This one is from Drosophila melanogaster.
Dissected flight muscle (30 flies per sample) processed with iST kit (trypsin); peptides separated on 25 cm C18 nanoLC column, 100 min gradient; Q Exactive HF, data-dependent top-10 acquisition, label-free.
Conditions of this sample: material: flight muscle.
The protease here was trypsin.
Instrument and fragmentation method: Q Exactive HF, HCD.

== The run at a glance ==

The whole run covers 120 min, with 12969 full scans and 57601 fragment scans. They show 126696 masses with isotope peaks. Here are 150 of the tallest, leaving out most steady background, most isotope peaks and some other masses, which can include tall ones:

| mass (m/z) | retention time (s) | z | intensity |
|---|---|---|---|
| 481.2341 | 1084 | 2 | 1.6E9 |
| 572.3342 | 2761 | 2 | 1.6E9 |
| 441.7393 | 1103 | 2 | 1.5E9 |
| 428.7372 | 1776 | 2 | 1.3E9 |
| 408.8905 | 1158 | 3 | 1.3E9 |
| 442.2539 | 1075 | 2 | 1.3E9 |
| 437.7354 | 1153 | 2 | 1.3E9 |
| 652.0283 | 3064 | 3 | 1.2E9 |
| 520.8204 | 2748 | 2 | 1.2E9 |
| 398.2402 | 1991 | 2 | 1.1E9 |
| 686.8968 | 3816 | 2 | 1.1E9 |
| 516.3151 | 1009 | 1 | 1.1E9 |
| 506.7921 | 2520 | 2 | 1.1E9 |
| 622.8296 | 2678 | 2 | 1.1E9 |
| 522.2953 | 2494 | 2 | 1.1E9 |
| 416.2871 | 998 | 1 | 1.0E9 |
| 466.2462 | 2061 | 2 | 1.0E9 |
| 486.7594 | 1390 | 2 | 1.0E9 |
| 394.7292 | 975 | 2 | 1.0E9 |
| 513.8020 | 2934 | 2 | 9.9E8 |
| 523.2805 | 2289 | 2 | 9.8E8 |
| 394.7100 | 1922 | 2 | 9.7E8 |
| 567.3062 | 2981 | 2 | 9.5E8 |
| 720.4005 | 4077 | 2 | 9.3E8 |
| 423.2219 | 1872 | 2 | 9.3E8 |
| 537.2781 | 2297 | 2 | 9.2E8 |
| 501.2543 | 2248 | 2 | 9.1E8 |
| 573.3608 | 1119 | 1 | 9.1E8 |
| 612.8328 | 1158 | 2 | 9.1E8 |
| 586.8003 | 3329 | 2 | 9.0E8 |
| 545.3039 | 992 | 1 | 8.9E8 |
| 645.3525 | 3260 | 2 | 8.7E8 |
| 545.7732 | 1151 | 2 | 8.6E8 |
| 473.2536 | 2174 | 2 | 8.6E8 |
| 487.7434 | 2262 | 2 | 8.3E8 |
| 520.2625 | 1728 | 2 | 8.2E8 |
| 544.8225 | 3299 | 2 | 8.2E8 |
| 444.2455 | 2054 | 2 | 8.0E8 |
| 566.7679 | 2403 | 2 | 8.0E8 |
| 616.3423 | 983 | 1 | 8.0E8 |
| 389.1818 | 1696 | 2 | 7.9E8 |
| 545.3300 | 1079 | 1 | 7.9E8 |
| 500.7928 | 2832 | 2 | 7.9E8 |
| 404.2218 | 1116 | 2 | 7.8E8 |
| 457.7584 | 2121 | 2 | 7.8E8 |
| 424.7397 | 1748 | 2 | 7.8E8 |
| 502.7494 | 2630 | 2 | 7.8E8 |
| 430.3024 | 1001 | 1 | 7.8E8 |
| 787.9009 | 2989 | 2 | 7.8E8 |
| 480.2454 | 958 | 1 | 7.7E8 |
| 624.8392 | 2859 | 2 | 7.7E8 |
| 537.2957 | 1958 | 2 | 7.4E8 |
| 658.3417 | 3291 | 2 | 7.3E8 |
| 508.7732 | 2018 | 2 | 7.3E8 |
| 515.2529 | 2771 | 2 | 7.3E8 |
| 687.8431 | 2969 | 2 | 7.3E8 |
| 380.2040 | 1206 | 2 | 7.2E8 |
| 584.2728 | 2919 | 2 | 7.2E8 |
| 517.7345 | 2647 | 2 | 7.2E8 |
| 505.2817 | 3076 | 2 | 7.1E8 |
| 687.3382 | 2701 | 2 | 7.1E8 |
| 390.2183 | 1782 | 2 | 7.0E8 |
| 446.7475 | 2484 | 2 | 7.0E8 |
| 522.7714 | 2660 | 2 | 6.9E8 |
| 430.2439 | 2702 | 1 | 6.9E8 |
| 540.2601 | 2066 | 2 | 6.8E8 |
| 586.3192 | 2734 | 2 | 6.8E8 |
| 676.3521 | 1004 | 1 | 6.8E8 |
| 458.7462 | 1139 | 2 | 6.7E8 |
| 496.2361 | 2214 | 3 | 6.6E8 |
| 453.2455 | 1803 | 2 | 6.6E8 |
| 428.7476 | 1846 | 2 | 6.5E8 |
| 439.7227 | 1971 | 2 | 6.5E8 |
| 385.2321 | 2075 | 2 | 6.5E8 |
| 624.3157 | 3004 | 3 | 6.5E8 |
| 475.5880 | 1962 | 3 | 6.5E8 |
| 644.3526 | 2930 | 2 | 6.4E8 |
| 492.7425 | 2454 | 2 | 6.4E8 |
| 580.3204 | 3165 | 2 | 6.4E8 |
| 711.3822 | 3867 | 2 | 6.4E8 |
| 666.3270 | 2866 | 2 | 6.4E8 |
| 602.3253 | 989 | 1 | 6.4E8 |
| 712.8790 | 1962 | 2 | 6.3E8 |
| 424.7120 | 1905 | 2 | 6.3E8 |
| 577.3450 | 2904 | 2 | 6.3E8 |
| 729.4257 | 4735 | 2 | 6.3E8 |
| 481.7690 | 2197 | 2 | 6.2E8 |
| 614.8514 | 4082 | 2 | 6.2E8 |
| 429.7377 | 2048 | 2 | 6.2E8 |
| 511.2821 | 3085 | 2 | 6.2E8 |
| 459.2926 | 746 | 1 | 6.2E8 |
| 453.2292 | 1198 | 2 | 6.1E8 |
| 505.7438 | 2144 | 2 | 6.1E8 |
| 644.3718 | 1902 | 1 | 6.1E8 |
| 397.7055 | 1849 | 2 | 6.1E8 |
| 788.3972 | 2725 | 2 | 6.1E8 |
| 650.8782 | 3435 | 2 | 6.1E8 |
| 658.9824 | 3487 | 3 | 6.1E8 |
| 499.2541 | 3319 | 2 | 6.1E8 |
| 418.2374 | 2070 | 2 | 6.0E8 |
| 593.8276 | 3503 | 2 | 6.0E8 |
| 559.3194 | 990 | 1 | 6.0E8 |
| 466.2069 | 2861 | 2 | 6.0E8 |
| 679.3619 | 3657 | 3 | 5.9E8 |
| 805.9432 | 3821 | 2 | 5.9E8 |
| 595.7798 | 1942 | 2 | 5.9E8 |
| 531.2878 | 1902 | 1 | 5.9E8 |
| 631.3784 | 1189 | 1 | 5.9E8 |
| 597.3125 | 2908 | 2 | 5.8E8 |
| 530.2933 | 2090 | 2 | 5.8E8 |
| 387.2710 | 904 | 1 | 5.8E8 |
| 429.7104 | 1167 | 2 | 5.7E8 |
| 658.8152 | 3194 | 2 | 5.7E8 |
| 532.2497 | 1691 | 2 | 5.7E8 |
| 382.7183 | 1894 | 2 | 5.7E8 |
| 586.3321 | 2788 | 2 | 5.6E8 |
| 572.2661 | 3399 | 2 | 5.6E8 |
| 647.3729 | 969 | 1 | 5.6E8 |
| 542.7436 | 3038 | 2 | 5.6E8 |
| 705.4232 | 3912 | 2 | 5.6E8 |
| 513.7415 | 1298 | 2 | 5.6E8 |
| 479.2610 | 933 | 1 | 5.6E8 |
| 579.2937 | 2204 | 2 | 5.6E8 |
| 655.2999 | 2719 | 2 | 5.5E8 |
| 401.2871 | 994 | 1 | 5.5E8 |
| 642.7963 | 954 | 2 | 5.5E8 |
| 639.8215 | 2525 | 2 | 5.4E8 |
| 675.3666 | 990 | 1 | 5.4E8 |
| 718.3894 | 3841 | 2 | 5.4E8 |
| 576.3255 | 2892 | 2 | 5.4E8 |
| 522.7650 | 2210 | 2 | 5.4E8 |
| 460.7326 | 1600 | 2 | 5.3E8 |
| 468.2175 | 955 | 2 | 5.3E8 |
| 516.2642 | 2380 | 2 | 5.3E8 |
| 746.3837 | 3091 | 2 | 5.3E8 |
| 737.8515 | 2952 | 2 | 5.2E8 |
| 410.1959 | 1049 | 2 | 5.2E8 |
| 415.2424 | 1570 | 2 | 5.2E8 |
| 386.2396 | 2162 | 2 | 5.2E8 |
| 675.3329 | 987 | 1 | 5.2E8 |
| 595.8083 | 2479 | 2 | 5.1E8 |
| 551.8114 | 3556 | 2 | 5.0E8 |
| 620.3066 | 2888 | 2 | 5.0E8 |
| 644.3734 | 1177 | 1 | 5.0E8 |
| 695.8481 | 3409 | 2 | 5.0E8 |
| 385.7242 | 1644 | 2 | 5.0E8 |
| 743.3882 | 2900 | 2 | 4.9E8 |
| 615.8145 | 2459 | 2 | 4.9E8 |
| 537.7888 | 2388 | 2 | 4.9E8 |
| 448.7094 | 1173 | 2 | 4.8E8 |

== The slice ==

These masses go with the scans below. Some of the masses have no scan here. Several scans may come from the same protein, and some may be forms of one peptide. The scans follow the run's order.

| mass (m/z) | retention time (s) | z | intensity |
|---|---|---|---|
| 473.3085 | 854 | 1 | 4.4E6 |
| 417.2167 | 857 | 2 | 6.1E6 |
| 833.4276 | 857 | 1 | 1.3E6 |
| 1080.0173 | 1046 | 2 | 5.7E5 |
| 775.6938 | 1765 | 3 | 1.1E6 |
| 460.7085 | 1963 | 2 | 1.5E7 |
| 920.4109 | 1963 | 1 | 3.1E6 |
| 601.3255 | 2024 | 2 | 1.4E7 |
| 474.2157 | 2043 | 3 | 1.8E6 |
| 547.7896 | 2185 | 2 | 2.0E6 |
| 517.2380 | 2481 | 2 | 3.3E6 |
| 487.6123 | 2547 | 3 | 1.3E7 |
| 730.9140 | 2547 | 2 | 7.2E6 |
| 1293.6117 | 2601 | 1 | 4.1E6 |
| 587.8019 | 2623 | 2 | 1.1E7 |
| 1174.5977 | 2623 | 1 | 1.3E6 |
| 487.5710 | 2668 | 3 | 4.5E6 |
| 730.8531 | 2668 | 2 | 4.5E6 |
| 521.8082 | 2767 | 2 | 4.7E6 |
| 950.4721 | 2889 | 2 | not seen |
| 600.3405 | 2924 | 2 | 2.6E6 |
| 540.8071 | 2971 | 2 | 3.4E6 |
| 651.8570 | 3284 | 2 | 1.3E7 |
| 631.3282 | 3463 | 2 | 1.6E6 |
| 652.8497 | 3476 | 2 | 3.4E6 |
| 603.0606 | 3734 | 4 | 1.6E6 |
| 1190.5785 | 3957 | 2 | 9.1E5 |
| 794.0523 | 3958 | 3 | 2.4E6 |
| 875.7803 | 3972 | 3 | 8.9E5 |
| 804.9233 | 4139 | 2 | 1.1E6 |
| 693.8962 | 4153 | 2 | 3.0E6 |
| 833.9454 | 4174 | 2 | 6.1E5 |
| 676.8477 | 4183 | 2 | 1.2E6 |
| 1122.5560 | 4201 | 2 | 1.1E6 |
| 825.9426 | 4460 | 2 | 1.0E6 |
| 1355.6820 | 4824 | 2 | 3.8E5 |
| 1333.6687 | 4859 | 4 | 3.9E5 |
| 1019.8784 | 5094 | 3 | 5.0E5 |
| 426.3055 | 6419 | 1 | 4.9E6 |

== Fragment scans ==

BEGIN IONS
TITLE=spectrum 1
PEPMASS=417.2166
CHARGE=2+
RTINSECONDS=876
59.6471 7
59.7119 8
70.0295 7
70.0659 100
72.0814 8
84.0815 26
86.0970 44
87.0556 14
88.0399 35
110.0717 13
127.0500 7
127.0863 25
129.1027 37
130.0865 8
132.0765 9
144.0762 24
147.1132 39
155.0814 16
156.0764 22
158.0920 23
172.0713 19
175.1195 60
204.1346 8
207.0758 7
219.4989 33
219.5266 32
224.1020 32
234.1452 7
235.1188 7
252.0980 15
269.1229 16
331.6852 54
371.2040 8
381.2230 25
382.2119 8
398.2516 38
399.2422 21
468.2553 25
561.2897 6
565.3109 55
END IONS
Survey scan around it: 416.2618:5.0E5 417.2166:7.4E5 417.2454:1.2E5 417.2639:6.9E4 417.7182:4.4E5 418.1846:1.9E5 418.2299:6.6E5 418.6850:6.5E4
Fragment matches:
70.0659	immonium P
84.0815	immonium K-NH3
87.0556	a(1)
110.0717	immonium H
127.0863	int. GP-CO
129.1027	y(1)-H2O
130.0865	y(1)-NH3
144.0762	a(2)
147.1132	y(1)
155.0814	int. GP
172.0713	b(2)
234.1452	y(2)
235.1188	int. PH
252.0980	b(3)-NH3
269.1229	b(3)
331.6852	y(6)^2
371.2040	y(3)
468.2553	y(4)
565.3109	y(5)
Sequences that fit: {"NGPPPHSK": "firm, 99%"}

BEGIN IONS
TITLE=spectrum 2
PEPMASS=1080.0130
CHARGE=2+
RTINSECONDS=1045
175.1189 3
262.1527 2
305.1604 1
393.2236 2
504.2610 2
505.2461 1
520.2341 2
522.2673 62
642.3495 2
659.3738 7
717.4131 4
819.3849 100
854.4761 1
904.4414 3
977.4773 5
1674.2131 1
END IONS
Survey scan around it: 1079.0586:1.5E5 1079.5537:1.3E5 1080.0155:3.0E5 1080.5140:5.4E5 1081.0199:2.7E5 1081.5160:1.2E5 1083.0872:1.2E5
Fragment matches:
175.1189	y(1)
262.1527	y(2)
819.3849	y(6)
Sequences that fit: {"DSLPVSHLSMRDQHYESR at M+2": "speculative, 35%"}

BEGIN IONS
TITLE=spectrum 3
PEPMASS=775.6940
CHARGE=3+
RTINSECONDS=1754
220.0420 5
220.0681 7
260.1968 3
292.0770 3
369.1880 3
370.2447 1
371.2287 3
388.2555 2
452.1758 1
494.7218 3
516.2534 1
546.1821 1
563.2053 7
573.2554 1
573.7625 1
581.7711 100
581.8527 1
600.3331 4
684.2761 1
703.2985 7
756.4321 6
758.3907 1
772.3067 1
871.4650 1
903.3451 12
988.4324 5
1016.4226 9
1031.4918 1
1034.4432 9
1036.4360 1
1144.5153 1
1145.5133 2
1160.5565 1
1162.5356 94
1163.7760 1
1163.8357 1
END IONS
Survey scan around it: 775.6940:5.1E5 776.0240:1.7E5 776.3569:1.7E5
Fragment matches: none made
Sequences that fit: no confident match

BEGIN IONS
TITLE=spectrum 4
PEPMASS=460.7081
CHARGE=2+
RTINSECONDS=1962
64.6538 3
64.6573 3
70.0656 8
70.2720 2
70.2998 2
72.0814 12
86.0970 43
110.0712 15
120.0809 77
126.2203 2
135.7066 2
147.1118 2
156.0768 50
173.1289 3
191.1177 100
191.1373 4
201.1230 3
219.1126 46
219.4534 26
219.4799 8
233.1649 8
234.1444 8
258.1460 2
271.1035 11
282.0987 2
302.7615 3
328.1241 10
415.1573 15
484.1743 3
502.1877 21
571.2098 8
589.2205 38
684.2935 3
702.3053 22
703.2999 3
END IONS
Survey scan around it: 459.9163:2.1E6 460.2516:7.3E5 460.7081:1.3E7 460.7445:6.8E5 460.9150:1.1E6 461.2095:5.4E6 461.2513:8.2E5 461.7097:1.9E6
Fragment matches:
86.0970	immonium L/I
110.0712	immonium H
120.0809	immonium F
156.0768	y(1)
173.1289	int. LS-CO
191.1177	a(2)
201.1230	int. LS
219.1126	b(2)
271.1035	y(2)
328.1241	y(3)
415.1573	y(4)
484.1743	y(5)-H2O
502.1877	y(5)
571.2098	y(6)-H2O
589.2205	y(6)
684.2935	y(7)-H2O
702.3053	y(7)
Sequences that fit: {"AFLSSSGDH": "firm, 99%"}

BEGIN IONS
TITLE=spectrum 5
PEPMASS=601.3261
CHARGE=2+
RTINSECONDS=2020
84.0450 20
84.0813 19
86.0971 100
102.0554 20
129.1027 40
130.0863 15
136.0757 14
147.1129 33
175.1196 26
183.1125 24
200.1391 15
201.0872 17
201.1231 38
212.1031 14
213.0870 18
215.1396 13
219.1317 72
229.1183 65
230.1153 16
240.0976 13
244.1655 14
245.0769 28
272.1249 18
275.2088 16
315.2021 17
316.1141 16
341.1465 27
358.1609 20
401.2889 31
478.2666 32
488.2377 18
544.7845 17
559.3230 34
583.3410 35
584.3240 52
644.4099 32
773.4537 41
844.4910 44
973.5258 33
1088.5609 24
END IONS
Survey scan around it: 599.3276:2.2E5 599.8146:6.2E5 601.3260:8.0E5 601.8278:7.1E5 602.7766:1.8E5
Fragment matches:
84.0450	immonium E-H2O
86.0971	immonium L/I
102.0554	immonium E
175.1196	y(1)
201.0872	int. EA
201.1231	a(2)
229.1183	b(2)
245.0769	int. DE
316.1141	int. DEA
358.1609	b(3)
401.2889	y(3)
478.2666	y(8)-H2O^2
544.7845	y(9)^2
773.4537	y(6)
844.4910	y(7)
973.5258	y(8)
1088.5609	y(9)
Sequences that fit: {"LDEADTRLLR": "speculative, 35%"}

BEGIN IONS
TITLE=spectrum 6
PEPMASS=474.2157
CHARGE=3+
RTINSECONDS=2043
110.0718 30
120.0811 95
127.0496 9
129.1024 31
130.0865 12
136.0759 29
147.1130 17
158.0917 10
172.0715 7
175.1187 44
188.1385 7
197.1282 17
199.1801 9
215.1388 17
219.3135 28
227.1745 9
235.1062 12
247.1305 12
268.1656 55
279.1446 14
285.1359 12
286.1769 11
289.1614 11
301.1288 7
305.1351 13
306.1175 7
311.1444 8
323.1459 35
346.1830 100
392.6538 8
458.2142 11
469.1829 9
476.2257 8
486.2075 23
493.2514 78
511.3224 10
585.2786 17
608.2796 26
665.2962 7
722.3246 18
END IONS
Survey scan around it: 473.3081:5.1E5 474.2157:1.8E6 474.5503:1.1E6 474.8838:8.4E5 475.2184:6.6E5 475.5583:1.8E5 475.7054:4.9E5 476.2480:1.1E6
Fragment matches:
110.0718	immonium H
120.0811	immonium F
136.0759	immonium Y
158.0917	a(2)
172.0715	int. NG
175.1187	y(1)
247.1305	y(4)^2
289.1614	y(2)
301.1288	int. HY
305.1351	b(3)-H2O
306.1175	b(3)-NH3
323.1459	b(3)
346.1830	y(3)
458.2142	a(4)
469.1829	b(4)-NH3
476.2257	y(4)-NH3
486.2075	b(4)
493.2514	y(4)
585.2786	b(5)
608.2796	y(5)
665.2962	y(6)
722.3246	y(7)
Sequences that fit: {"ANHYVNGGDFGNR": "firm, 99%"}

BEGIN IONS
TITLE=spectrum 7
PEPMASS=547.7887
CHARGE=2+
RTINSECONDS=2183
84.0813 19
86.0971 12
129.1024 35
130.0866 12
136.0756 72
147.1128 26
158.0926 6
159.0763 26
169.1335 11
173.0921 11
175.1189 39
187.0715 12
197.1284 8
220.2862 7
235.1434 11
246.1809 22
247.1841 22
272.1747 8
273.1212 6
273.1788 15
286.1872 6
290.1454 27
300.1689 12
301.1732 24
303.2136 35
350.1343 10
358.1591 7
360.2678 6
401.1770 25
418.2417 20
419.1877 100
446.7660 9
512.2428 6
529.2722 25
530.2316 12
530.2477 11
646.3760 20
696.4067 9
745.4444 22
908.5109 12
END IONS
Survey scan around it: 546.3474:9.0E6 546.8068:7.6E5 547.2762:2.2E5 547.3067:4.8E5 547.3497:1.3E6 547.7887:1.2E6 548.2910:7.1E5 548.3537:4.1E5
Fragment matches:
84.0813	immonium K-NH3
86.0971	immonium L/I
129.1024	y(1)-H2O
130.0866	y(1)-NH3
136.0756	immonium Y
147.1128	y(1)
159.0763	a(2)
187.0715	b(2)
350.1343	b(3)
358.1591	int. VEE
646.3760	y(5)
745.4444	y(6)
908.5109	y(7)
Sequences that fit: {"DAYVEELKK": "firm, 99%"}

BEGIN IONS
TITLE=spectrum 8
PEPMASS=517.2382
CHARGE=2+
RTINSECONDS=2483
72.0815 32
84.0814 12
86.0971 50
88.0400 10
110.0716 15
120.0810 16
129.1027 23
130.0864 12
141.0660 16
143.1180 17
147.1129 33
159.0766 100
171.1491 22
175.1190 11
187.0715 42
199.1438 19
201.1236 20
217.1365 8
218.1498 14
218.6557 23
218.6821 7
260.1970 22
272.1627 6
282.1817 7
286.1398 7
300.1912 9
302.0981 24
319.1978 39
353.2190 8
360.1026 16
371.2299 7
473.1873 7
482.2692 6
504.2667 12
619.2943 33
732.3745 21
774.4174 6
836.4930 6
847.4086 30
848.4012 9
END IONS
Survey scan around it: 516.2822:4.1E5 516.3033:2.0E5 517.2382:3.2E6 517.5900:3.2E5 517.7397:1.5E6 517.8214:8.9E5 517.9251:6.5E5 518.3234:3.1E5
Fragment matches:
84.0814	immonium K-NH3
86.0971	immonium L/I
88.0400	a(1)
129.1027	y(1)-H2O
130.0864	y(1)-NH3
147.1129	y(1)
159.0766	a(2)
187.0715	b(2)
260.1970	y(2)
302.0981	b(3)
360.1026	int. DDE
371.2299	y(3)-H2O
473.1873	int. IDDE
504.2667	y(4)
619.2943	y(5)
732.3745	y(6)
847.4086	y(7)
Sequences that fit: {"DADIDDELK": "firm, 99%"}

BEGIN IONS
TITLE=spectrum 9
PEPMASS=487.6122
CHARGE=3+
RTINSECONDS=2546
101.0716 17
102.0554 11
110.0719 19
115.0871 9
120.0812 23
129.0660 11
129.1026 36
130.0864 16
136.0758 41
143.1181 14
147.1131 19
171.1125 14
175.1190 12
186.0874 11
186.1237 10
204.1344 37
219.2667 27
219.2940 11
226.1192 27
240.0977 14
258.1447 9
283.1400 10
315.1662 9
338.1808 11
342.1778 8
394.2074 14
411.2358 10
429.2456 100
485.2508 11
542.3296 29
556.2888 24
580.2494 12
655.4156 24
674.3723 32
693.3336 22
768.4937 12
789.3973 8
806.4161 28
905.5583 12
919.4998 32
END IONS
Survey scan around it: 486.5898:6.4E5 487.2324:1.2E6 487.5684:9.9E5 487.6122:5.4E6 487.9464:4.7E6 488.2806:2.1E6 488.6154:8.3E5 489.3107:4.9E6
Fragment matches:
101.0716	immonium Q
102.0554	immonium E
110.0719	immonium H
129.1026	y(1)-H2O
130.0864	y(1)-NH3
143.1181	a(2)
147.1131	y(1)
171.1125	b(2)
186.0874	int. GQ
186.1237	y(2)-H2O
204.1344	y(2)
226.1192	int. PQ
283.1400	int. PQG
315.1662	y(3)-NH3
411.2358	y(4)-H2O
429.2456	y(4)
542.3296	y(5)
655.4156	y(6)
674.3723	y(12)^2
693.3336	b(6)
768.4937	y(7)
806.4161	b(7)
905.5583	y(8)
919.4998	b(8)
Sequences that fit: {"LGQQEHLILPQGK": "firm, 99%"}

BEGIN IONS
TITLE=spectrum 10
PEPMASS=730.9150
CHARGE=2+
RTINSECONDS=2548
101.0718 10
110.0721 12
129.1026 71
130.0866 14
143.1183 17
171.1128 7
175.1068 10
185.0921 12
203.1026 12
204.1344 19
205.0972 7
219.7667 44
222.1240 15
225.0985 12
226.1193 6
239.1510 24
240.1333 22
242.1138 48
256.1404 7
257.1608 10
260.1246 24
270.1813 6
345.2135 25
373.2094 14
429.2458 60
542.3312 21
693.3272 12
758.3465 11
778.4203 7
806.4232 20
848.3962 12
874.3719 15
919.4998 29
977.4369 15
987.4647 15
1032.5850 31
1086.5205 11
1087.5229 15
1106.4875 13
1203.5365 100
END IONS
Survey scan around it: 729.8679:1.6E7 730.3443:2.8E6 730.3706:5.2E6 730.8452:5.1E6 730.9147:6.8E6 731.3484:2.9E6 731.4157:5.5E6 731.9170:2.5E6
The same neutral mass as scan 9, in a different charge state and at about the same time. Recurring here: that scan's b(2), b(6), b(7), b(8), y(2), y(4) and y(5).
Fragment matches:
101.0718	immonium Q
110.0721	immonium H
129.1026	y(1)-H2O
130.0866	y(1)-NH3
143.1183	a(2)
171.1128	b(2)
204.1344	y(2)
429.2458	y(4)
542.3312	y(5)
693.3272	b(6)
778.4203	a(7)
806.4232	b(7)
919.4998	b(8)
1032.5850	b(9)
Sequences that fit: {"LGQQEHLILPQGK": "firm, 99%"}

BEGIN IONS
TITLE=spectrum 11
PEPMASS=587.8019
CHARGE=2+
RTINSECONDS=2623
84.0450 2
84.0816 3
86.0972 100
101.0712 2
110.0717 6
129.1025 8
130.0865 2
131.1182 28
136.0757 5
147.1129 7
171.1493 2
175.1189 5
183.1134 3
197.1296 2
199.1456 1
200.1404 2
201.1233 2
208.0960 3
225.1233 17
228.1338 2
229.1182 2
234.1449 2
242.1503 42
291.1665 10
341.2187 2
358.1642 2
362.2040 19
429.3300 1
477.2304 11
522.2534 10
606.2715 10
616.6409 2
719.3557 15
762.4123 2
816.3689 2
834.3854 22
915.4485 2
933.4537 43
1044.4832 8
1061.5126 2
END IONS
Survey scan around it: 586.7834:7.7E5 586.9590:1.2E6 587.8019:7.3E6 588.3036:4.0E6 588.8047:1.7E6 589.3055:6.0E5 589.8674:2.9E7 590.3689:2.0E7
Fragment matches:
84.0450	immonium E-H2O
84.0816	immonium K-NH3
86.0972	immonium L/I
101.0712	immonium Q
129.1025	y(1)-H2O
130.0865	y(1)-NH3
147.1129	y(1)
200.1404	int. QV-CO
201.1233	int. DL-CO
225.1233	b(2)-NH3
228.1338	int. QV
229.1182	int. DL
234.1449	y(2)
242.1503	b(2)
291.1665	y(3)
341.2187	b(3)
358.1642	int. DLE
362.2040	y(4)
477.2304	y(5)
522.2534	y(10)-H2O^2
606.2715	y(6)
719.3557	y(7)
816.3689	y(8)-H2O
834.3854	y(8)
915.4485	y(9)-H2O
933.4537	y(9)
1044.4832	y(10)-NH3
1061.5126	y(10)
Sequences that fit: {"IQVDLEDAGSK": "firm, 99%"}

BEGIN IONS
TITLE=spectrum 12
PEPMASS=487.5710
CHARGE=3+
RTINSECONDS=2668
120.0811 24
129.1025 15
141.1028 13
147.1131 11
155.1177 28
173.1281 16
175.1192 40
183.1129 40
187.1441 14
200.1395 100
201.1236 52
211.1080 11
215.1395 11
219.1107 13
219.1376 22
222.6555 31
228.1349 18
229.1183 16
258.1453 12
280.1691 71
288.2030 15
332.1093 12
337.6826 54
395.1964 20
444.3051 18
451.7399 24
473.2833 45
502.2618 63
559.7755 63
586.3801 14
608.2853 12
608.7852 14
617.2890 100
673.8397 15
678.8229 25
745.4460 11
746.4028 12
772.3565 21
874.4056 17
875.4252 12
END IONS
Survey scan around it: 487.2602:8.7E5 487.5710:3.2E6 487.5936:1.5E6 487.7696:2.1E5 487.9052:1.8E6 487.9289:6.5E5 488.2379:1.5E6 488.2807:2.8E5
Fragment matches:
175.1192	y(1)
187.1441	int. TI-CO
200.1395	a(2)
201.1236	int. LD-CO
211.1080	b(2)-NH3
215.1395	int. TI
222.6555	y(3)^2
228.1349	b(2)
229.1183	int. LD
280.1691	y(4)^2
288.2030	y(2)
332.1093	int. DDT
337.6826	y(5)^2
395.1964	y(6)^2
444.3051	y(3)
451.7399	y(7)^2
502.2618	y(8)^2
559.7755	y(9)^2
608.2853	y(10)-H2O^2
608.7852	y(10)-H2O^2+i
617.2890	y(10)^2
772.3565	y(6)-NH3
Sequences that fit: {"NLDDTIDDDRLR": "firm, 99%"}

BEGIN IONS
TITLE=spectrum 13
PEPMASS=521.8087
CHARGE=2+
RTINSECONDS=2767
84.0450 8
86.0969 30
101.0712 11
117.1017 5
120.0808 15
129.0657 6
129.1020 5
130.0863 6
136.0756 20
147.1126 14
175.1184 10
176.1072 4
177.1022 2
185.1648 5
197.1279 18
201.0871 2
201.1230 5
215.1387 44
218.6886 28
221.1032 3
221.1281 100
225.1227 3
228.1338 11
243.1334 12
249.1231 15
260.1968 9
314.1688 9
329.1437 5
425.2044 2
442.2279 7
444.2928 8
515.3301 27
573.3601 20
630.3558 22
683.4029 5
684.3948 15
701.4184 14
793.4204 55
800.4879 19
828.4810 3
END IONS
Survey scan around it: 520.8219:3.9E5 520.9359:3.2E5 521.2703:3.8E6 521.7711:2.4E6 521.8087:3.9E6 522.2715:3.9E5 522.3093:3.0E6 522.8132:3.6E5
Fragment matches:
84.0450	immonium E-H2O
86.0969	immonium L/I
101.0712	immonium Q
129.1020	y(1)-H2O
130.0863	y(1)-NH3
147.1126	y(1)
215.1387	a(2)
225.1227	b(2)-H2O
243.1334	b(2)
260.1968	y(2)
314.1688	int. AEL
329.1437	int. QAE
442.2279	int. QAEL
573.3601	y(5)
683.4029	y(6)-H2O
684.3948	y(6)-NH3
701.4184	y(6)
800.4879	y(7)
Sequences that fit: {"EIVQAELIK": "firm, 99%"}
Probable second peptide in the scan: TFYDAAVVR (2+, m/z 521.27): y(1) 175.1184, b(2) 249.1231, y(4) 444.2928, y(5) 515.3301, y(6) 630.3558, y(7) 793.4204

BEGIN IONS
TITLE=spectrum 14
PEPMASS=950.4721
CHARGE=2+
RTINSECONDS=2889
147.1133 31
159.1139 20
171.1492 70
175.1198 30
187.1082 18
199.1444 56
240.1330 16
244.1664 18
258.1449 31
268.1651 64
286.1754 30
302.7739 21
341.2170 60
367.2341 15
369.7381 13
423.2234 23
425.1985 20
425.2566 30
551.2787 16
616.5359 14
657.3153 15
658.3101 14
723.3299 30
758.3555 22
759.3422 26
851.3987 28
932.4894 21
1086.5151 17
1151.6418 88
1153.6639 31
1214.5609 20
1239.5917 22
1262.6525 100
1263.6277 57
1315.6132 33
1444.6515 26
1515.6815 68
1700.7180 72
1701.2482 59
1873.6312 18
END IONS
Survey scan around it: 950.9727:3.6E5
Fragment matches:
147.1133	y(1)
159.1139	int. VS-CO
171.1492	a(2)
187.1082	int. VS
199.1444	b(2)
258.1449	y(2)-H2O
268.1651	b(3)-H2O
286.1754	b(3)
367.2341	b(4)-H2O
423.2234	y(3)
657.3153	y(5)
658.3101	y(10)^2
758.3555	y(12)^2
851.3987	y(14)^2
1086.5151	y(8)
1214.5609	y(9)
1315.6132	y(10)
1444.6515	y(11)
1515.6815	y(12)
Sequences that fit: {"VVSVAETQK(cam)DESFFEK": "tentative, 60%", "VVSVAETQKDE(cam)SFFEK": "speculative, 10%"}

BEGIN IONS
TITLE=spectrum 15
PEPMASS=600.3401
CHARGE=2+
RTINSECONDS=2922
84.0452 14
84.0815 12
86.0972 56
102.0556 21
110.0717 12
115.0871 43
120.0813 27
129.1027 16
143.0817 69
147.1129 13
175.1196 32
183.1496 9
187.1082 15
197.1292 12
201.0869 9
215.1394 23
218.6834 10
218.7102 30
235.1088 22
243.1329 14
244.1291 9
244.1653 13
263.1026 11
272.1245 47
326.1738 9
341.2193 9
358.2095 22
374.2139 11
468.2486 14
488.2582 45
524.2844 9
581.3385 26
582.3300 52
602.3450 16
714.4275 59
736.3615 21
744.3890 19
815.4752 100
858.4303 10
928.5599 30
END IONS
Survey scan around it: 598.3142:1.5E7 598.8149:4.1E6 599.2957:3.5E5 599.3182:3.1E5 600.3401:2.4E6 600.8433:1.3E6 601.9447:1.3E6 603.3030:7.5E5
Fragment matches:
84.0452	immonium E-H2O
86.0972	immonium L/I
102.0556	immonium E
115.0871	a(2)
143.0817	b(2)
175.1196	y(1)
197.1292	int. LT-H2O
201.0869	int. AE
215.1394	int. LT
243.1329	int. EL
244.1291	a(3)
272.1245	b(3)
341.2193	int. LLN
374.2139	y(3)
468.2486	b(5)-H2O
488.2582	y(4)
714.4275	y(6)
815.4752	y(7)
928.5599	y(8)
Sequences that fit: {"AAELTLLNAQR": "firm, 99%"}

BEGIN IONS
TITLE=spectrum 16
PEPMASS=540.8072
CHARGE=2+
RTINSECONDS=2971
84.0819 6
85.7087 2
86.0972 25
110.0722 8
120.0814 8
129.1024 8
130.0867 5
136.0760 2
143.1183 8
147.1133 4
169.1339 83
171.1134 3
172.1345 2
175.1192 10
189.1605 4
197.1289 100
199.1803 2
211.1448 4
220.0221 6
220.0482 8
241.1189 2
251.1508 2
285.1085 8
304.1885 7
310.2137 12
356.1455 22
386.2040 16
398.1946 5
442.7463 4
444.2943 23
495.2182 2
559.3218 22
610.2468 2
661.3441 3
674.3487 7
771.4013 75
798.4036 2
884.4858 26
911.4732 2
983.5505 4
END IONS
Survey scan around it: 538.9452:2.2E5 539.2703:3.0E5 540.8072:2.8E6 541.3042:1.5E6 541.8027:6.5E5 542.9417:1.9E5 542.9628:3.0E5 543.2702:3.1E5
Fragment matches:
86.0972	immonium L/I
169.1339	a(2)
175.1192	y(1)
197.1289	b(2)
211.1448	int. LP
310.2137	b(3)
386.2040	y(7)^2
442.7463	y(8)^2
444.2943	y(4)
559.3218	y(5)
674.3487	y(6)
771.4013	y(7)
884.4858	y(8)
983.5505	y(9)
Sequences that fit: {"PVLPDDGVLR": "firm, 99%"}

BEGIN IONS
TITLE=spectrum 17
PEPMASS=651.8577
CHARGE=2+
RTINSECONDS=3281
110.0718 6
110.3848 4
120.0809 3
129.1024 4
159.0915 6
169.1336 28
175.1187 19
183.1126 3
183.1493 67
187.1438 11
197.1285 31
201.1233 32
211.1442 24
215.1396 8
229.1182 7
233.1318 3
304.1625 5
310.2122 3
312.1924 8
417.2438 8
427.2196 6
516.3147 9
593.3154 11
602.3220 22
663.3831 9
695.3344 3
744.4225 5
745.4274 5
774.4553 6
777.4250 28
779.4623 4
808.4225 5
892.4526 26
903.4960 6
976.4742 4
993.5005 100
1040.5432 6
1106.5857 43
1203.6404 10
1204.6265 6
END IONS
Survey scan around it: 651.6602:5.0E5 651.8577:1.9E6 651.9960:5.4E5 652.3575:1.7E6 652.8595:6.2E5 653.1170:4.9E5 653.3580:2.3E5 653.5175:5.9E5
Fragment matches:
120.0809	immonium F
169.1336	a(2)
175.1187	y(1)
183.1493	int. PI-CO
187.1438	int. IT-CO
197.1285	b(2)
211.1442	int. PI
215.1396	int. IT
304.1625	y(2)
310.2122	b(3)
312.1924	int. PIT
417.2438	y(3)
427.2196	int. PITD
516.3147	y(4)
593.3154	y(10)-H2O^2
602.3220	y(10)^2
663.3831	y(5)
777.4250	y(6)
892.4526	y(7)
976.4742	y(8)-NH3
993.5005	y(8)
1106.5857	y(9)
1203.6404	y(10)
Sequences that fit: {"VPITDNFVIER": "firm, 99%"}

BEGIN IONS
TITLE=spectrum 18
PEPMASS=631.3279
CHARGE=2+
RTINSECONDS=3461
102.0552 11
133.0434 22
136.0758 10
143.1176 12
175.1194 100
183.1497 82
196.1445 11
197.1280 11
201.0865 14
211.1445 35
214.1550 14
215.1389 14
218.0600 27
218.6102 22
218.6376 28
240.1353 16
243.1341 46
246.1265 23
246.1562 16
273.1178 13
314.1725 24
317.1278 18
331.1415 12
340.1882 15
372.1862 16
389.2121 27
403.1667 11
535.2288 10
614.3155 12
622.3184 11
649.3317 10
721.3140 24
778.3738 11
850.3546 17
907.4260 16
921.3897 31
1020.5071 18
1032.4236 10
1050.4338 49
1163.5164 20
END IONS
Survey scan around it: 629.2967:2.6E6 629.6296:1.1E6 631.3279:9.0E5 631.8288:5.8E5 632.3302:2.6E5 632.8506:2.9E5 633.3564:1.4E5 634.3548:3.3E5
Fragment matches:
102.0552	immonium E
175.1194	y(1)
214.1550	a(2)
622.3184	parent-H2O^2
649.3317	y(5)
778.3738	y(6)
907.4260	y(7)
1020.5071	y(8)
Sequences that fit: {"QLLEEMETLR": "firm, 99%"}

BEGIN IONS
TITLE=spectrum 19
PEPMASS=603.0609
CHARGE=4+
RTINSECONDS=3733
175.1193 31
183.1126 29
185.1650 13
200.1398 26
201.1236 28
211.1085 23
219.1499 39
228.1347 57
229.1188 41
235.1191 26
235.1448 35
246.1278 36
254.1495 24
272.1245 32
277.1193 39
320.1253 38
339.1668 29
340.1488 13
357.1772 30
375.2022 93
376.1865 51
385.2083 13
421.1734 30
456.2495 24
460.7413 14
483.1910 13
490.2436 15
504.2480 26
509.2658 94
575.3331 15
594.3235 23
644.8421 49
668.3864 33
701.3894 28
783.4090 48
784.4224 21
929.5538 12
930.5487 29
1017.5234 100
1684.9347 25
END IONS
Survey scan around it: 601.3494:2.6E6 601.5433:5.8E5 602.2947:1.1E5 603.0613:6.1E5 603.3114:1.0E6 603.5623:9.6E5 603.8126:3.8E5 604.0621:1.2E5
Fragment matches:
175.1193	y(1)
320.1253	b(3)
460.7413	y(8)^2
483.1910	b(4)
509.2658	y(9)^2
594.3235	y(11)^2
644.8421	y(12)^2
668.3864	y(6)
701.3894	y(13)^2
783.4090	y(7)
1017.5234	y(9)
Sequences that fit: {"DGFYVEPTVITGLPHDASVVHR": "good, 90%"}

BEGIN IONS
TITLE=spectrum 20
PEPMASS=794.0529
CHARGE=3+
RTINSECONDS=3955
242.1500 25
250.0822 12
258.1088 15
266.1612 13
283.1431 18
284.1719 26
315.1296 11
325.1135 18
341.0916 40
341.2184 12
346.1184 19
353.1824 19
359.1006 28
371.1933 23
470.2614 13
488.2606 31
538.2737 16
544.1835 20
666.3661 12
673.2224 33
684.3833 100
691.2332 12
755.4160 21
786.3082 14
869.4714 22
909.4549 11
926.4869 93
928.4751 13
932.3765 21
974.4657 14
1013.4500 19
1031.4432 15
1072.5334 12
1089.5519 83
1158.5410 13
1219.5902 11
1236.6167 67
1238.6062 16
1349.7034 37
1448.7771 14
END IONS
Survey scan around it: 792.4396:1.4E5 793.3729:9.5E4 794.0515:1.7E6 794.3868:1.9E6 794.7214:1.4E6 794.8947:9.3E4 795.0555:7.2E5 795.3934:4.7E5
Fragment matches:
242.1500	int. LQ
258.1088	int. QE
266.1612	y(2)-H2O
284.1719	y(2)
315.1296	int. GQE
341.2184	int. LQV
346.1184	int. C(cam)GQ
353.1824	int. QEL-H2O
359.1006	b(3)-H2O
371.1933	int. QEL
470.2614	int. ELQV
488.2606	y(4)
538.2737	int. PVGFH
544.1835	b(5)-H2O
673.2224	b(6)-H2O
684.3833	y(6)
691.2332	b(6)
755.4160	y(7)
786.3082	b(7)-H2O
869.4714	y(8)
909.4549	y(9)-NH3
926.4869	y(9)
932.3765	b(8)
1013.4500	b(9)-H2O
1031.4432	b(9)
1072.5334	y(10)-NH3
1089.5519	y(10)
1219.5902	y(11)-NH3
1236.6167	y(11)
1349.7034	y(12)
1448.7771	y(13)
Sequences that fit: {"ESC(cam)GQELQVLFYGNAPVGFHK": "firm, 99%"}

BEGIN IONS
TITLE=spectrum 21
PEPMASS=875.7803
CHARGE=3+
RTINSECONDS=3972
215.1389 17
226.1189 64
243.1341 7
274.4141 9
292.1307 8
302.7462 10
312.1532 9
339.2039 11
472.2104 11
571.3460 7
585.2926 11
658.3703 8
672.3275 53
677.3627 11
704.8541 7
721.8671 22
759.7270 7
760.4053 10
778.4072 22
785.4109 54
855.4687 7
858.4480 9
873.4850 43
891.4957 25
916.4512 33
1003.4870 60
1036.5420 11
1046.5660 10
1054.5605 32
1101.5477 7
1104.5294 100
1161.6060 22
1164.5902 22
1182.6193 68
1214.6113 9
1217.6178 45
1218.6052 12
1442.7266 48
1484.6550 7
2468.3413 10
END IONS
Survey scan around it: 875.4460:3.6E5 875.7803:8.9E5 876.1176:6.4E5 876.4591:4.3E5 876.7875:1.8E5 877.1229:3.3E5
Fragment matches:
215.1389	a(2)
226.1189	int. QP
243.1341	b(2)
292.1307	int. YQ
312.1532	b(3)-H2O
339.2039	int. PQL
472.2104	y(3)
585.2926	y(4)
672.3275	y(5)
677.3627	b(6)
721.8671	y(12)^2
760.4053	b(7)-H2O
778.4072	b(7)
785.4109	y(6)
873.4850	b(8)-H2O
891.4957	b(8)
916.4512	y(7)
1003.4870	y(8)
1036.5420	b(9)-H2O
1054.5605	b(9)
1104.5294	y(9)
1182.6193	b(10)
1217.6178	y(10)
1442.7266	y(12)
Sequences that fit: {"ELSPHLTIYQPQLTSMLSIC(cam)HR at M+1": "firm, 99%"}

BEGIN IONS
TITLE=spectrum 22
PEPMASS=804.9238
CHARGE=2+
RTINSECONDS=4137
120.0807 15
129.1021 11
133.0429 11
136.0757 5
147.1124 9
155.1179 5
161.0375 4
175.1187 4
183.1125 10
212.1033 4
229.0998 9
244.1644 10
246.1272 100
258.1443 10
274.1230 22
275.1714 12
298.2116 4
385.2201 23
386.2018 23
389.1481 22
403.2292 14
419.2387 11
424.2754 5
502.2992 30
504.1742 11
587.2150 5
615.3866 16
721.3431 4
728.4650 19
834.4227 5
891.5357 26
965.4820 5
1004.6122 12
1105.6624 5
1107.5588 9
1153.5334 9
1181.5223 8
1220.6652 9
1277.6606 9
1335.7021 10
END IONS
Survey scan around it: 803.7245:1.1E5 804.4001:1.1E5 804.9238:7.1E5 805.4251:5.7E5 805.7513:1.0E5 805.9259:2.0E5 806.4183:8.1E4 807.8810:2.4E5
Fragment matches:
129.1021	y(1)-H2O
133.0429	a(1)
136.0757	immonium Y
147.1124	y(1)
246.1272	a(2)
258.1443	y(2)-NH3
274.1230	b(2)
275.1714	y(2)
385.2201	y(3)-H2O
386.2018	y(3)-NH3
389.1481	b(3)
403.2292	y(3)
502.2992	y(4)
504.1742	b(4)
587.2150	b(5)-H2O
615.3866	y(5)
728.4650	y(6)
891.5357	y(7)
1004.6122	y(8)
1105.6624	y(9)
1335.7021	y(11)
Sequences that fit: {"C(cam)LDDTLYLLVQQK": "firm, 99%"}

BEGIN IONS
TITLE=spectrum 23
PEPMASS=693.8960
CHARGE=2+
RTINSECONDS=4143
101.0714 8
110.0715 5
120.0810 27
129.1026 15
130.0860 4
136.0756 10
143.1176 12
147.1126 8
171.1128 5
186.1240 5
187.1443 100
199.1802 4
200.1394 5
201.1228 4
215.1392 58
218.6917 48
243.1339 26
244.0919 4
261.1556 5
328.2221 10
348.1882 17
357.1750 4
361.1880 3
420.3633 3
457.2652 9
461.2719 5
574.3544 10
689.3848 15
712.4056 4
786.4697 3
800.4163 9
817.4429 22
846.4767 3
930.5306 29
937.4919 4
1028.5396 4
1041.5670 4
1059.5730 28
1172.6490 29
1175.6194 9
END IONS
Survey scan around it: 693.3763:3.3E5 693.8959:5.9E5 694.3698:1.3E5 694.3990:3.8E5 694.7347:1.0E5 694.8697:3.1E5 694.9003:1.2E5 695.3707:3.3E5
Fragment matches:
101.0714	immonium Q
129.1026	y(1)-H2O
130.0860	y(1)-NH3
147.1126	y(1)
186.1240	y(2)-H2O
187.1443	a(2)
201.1228	int. LS
215.1392	b(2)
243.1339	int. IE
244.0919	int. QD
261.1556	y(3)
328.2221	b(3)
348.1882	y(4)
357.1750	int. IQD
457.2652	b(4)
461.2719	y(5)
574.3544	y(6)
689.3848	y(7)
800.4163	y(8)-NH3
817.4429	y(8)
930.5306	y(9)
1041.5670	y(10)-H2O
1059.5730	y(10)
1172.6490	y(11)
Sequences that fit: {"TIIEIQDLLSGGK": "firm, 99%"}

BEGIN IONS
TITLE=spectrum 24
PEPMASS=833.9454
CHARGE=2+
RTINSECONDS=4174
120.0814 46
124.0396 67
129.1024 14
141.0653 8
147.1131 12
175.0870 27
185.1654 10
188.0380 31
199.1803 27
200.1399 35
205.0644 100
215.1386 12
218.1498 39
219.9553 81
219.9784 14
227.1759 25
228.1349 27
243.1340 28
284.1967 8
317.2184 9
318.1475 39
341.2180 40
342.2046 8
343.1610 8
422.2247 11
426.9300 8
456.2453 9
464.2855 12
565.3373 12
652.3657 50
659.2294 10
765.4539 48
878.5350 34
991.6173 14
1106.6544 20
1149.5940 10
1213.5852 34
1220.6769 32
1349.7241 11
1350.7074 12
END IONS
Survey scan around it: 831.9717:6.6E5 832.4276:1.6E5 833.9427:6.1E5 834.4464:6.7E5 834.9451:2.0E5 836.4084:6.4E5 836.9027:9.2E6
Fragment matches:
120.0814	immonium F
129.1024	y(1)-H2O
141.0653	b(2)-CH4SO
147.1131	y(1)
199.1803	int. LL-CO
200.1399	y(2)-H2O
205.0644	b(2)
215.1386	int. LE-CO
218.1498	y(2)
227.1759	int. LL
243.1340	int. LE
317.2184	y(3)
318.1475	b(3)
342.2046	int. DLL
343.1610	int. NDL
456.2453	int. NDLL
464.2855	y(4)
565.3373	y(5)
652.3657	y(6)
659.2294	b(6)-NH3
765.4539	y(7)
878.5350	y(8)
991.6173	y(9)
1106.6544	y(10)
1220.6769	y(11)
1349.7241	y(12)
Sequences that fit: {"GM(ox)LENDLLLSTFVAK": "good, 90%"}

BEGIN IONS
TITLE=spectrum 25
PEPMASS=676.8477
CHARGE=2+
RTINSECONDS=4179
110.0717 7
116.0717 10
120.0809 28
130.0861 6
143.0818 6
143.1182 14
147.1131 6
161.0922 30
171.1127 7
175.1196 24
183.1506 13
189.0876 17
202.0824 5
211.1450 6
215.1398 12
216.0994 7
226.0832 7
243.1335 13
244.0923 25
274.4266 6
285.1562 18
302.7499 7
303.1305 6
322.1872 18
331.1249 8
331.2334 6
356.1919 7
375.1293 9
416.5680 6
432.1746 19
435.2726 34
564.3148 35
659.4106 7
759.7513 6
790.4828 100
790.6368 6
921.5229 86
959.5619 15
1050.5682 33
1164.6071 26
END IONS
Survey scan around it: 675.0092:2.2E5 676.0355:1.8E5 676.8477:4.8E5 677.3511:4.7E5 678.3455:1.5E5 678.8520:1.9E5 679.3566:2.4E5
Fragment matches:
120.0809	immonium F
161.0922	a(2)
175.1196	y(1)
189.0876	b(2)
202.0824	int. SN
215.1398	int. LE-CO
216.0994	int. NE-CO
226.0832	int. NE-H2O
243.1335	int. LE
244.0923	int. NE
303.1305	b(3)
322.1872	y(2)
331.1249	int. SNE
432.1746	b(4)
435.2726	y(3)
564.3148	y(4)
790.4828	y(6)
921.5229	y(7)
1050.5682	y(8)
1164.6071	y(9)
Sequences that fit: {"TSNEMLLEIFR": "firm, 99%"}

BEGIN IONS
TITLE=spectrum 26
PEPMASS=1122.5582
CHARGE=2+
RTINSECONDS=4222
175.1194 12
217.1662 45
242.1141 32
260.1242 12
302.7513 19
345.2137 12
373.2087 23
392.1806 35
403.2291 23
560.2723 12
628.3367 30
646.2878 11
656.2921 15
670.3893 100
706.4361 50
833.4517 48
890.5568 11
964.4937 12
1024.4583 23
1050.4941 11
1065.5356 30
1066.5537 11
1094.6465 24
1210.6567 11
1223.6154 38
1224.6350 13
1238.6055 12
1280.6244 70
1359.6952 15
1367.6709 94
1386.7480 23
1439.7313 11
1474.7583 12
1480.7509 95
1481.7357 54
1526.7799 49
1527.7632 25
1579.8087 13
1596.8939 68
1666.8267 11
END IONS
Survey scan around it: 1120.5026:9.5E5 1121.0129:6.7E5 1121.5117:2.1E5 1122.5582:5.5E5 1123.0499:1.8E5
Fragment matches: none made
Sequences that fit: no reliable match

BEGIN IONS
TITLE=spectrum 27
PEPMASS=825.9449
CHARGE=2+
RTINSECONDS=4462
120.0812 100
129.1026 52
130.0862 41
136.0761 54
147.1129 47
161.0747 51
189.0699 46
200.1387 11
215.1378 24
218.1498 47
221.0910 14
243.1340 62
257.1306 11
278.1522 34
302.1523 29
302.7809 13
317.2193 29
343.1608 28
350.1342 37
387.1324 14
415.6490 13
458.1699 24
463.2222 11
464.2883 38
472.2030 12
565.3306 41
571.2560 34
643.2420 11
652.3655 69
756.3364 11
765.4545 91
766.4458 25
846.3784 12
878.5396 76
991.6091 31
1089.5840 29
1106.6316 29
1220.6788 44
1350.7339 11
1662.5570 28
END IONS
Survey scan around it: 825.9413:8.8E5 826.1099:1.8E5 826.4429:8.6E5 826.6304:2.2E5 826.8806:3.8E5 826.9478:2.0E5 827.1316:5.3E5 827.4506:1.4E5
Against scan 24, this peptide measures about 16.00 Da lighter. The peaks in common include that scan's y(4), y(5), y(6), y(7), y(8), y(9), y(10) and y(11). Moved by the same mass: scan 24's b(2) to 189.0699, b(3) to 302.1523.
Fragment matches:
120.0812	immonium F
129.1026	y(1)-H2O
130.0862	y(1)-NH3
147.1129	y(1)
161.0747	a(2)
189.0699	b(2)
200.1387	y(2)-H2O
215.1378	int. LE-CO
218.1498	y(2)
243.1340	int. LE
302.1523	b(3)
317.2193	y(3)
343.1608	int. NDL
464.2883	y(4)
472.2030	int. LEND
565.3306	y(5)
643.2420	b(6)-NH3
652.3655	y(6)
756.3364	b(7)-NH3
765.4545	y(7)
878.5396	y(8)
991.6091	y(9)
1106.6316	y(10)
1220.6788	y(11)
Sequences that fit: {"GMLENDLLLSTFVAK": "firm, 99%"}

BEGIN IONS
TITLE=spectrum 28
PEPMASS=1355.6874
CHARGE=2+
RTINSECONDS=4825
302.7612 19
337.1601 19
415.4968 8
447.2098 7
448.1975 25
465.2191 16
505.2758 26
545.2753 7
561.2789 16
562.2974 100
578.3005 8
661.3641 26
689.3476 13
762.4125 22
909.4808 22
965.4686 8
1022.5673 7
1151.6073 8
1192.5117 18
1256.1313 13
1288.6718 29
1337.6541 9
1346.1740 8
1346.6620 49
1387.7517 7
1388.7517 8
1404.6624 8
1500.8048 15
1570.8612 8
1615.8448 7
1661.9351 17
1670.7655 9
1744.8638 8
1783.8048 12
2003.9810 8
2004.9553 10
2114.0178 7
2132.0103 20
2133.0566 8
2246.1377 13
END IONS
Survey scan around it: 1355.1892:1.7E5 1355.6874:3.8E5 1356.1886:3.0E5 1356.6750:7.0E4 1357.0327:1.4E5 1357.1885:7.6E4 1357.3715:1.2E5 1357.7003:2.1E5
Fragment matches:
337.1601	b(3)
447.2098	b(4)-H2O
448.1975	b(4)-NH3
465.2191	b(4)
505.2758	y(4)
545.2753	y(5)-NH3
561.2789	b(5)-NH3
562.2974	y(5)
578.3005	b(5)
661.3641	y(6)
762.4125	y(7)
909.4808	y(8)
965.4686	b(8)
1022.5673	y(9)
1151.6073	y(10)
1192.5117	b(10)-NH3
1288.6718	y(11)
1346.1740	parent-H2O^2
1346.6620	parent-NH3^2
1387.7517	y(12)
1388.7517	y(12)+i
1404.6624	b(12)-NH3
1500.8048	y(13)
1615.8448	y(14)
1670.7655	b(14)-NH3
1744.8638	y(15)
2003.9810	y(17)
2114.0178	y(18)-H2O
Sequences that fit: {"QAHQIQC(cam)VEDLVHEIFTVGPNFK at M+1": "good, 95%"}

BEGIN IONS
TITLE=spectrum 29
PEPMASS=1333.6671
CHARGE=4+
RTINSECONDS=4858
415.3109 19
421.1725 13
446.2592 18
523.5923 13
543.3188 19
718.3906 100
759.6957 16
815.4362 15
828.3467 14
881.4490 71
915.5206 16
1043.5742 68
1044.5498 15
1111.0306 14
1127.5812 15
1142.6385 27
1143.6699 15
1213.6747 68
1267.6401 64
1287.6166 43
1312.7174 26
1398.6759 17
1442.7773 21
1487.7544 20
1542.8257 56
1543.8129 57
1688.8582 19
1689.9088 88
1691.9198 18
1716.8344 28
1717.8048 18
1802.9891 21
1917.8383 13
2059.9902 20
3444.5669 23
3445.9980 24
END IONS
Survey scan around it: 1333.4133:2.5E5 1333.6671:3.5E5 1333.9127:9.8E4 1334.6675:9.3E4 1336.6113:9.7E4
Fragment matches: none made
Sequences that fit: unidentified

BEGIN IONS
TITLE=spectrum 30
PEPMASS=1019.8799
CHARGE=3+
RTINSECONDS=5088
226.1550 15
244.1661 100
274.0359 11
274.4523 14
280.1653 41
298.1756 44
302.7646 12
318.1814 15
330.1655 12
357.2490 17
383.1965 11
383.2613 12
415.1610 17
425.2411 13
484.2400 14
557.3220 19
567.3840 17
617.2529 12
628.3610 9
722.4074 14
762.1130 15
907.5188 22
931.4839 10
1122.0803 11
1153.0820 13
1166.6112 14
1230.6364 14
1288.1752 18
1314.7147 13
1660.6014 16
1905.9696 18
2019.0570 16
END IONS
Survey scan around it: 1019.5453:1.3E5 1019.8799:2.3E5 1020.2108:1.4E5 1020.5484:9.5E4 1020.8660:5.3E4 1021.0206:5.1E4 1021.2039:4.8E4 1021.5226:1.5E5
Fragment matches:
226.1550	y(2)-H2O
244.1661	y(2)
280.1653	int. PSL-H2O
298.1756	int. PSL
330.1655	int. IES
357.2490	y(3)
484.2400	b(5)
567.3840	y(5)
907.5188	y(8)
1230.6364	y(21)^2
Sequences that fit: {"GEPSLIESLIIAEYLDDKYPENPLLPK at M+1": "tentative, 60%"}

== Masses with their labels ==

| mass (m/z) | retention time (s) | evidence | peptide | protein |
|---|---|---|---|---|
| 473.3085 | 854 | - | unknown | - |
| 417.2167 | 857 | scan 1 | NGPPPHSK | ND-AGGG |
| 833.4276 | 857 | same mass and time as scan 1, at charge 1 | NGPPPHSK | ND-AGGG |
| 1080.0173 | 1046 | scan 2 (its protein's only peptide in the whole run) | DSLPVSHLSMRDQHYESR at M+2 (only a guess) | LD09503p (Q95RV6), if the peptide is right (rests on one peptide) |
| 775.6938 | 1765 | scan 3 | unknown | - |
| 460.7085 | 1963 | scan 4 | AFLSSSGDH | ppl |
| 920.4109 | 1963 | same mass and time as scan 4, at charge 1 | AFLSSSGDH | ppl |
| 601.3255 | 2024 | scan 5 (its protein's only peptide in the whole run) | LDEADTRLLR (only a guess) | ARY, if the peptide is right (rests on one peptide) |
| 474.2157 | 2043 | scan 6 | ANHYVNGGDFGNR | RpL7 |
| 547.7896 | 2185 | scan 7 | DAYVEELKK | mRpL46 |
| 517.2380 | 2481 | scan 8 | DADIDDELK | GH21490p (Q7K3P6) |
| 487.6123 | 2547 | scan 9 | LGQQEHLILPQGK | mRpL46 |
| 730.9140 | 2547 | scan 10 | LGQQEHLILPQGK | mRpL46 |
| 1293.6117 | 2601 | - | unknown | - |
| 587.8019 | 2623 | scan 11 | IQVDLEDAGSK | mRpL46 |
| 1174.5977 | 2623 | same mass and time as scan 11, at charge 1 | IQVDLEDAGSK | mRpL46 |
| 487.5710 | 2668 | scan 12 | NLDDTIDDDRLR | pAbp |
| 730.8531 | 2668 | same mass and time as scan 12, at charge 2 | NLDDTIDDDRLR | pAbp |
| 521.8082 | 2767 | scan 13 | EIVQAELIK | mRpL46 |
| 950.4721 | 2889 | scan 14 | VVSVAETQK(cam)DESFFEK (uncertain) | SdhC, if the peptide is right |
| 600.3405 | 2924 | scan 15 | AAELTLLNAQR | dokb |
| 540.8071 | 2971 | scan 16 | PVLPDDGVLR | GstO3 |
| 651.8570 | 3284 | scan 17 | VPITDNFVIER | RpL7 |
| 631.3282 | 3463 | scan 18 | QLLEEMETLR | dokb |
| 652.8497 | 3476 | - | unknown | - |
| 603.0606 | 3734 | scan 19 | DGFYVEPTVITGLPHDASVVHR | Aldh7A1 |
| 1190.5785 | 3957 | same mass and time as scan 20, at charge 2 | ESC(cam)GQELQVLFYGNAPVGFHK | mRpL46 |
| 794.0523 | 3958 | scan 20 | ESC(cam)GQELQVLFYGNAPVGFHK | mRpL46 |
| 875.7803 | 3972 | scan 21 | ELSPHLTIYQPQLTSMLSIC(cam)HR at M+1 | SdhC |
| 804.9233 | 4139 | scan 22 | C(cam)LDDTLYLLVQQK | mRpL46 |
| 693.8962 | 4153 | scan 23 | TIIEIQDLLSGGK | GH21490p (Q7K3P6) |
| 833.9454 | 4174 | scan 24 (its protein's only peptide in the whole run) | GM(ox)LENDLLLSTFVAK | CG12895 (rests on one peptide) |
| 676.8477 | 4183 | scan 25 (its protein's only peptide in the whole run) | TSNEMLLEIFR | Akh (rests on one peptide) |
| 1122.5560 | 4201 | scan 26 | unknown | - |
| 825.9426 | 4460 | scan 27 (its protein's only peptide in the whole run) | GMLENDLLLSTFVAK | CG12895 (rests on one peptide) |
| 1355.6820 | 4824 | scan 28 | QAHQIQC(cam)VEDLVHEIFTVGPNFK at M+1 | RpL7 |
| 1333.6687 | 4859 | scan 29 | unknown | - |
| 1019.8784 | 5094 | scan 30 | GEPSLIESLIIAEYLDDKYPENPLLPK at M+1 (uncertain) | GstO3, if the peptide is right |
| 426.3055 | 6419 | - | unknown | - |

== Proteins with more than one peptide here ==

- Scans 6, 17 and 28: 3 peptides of Large ribosomal subunit protein uL30 (RpL7, P32100). These scans cover residues 170-180, 184-206 and 228-240 of its 252 residues.
- Scans 7, 9, 10, 11, 13, 20 and 22: 6 peptides of Large ribosomal subunit protein mL46 (mRpL46, Q9W086). These scans cover residues 75-83, 87-97, 105-113, 135-160 and 177-197 of its 258 residues.
- Scans 8 and 23: 2 peptides of GH21490p (Dmel\CG6484, Q7K3P6). These scans cover residues 212-220 and 443-455 of its 465 residues.
- Scans 15 and 18: 2 peptides of RH45712p (dokb, Q9VU75). These scans cover residues 36-45 and 48-58 of its 243 residues.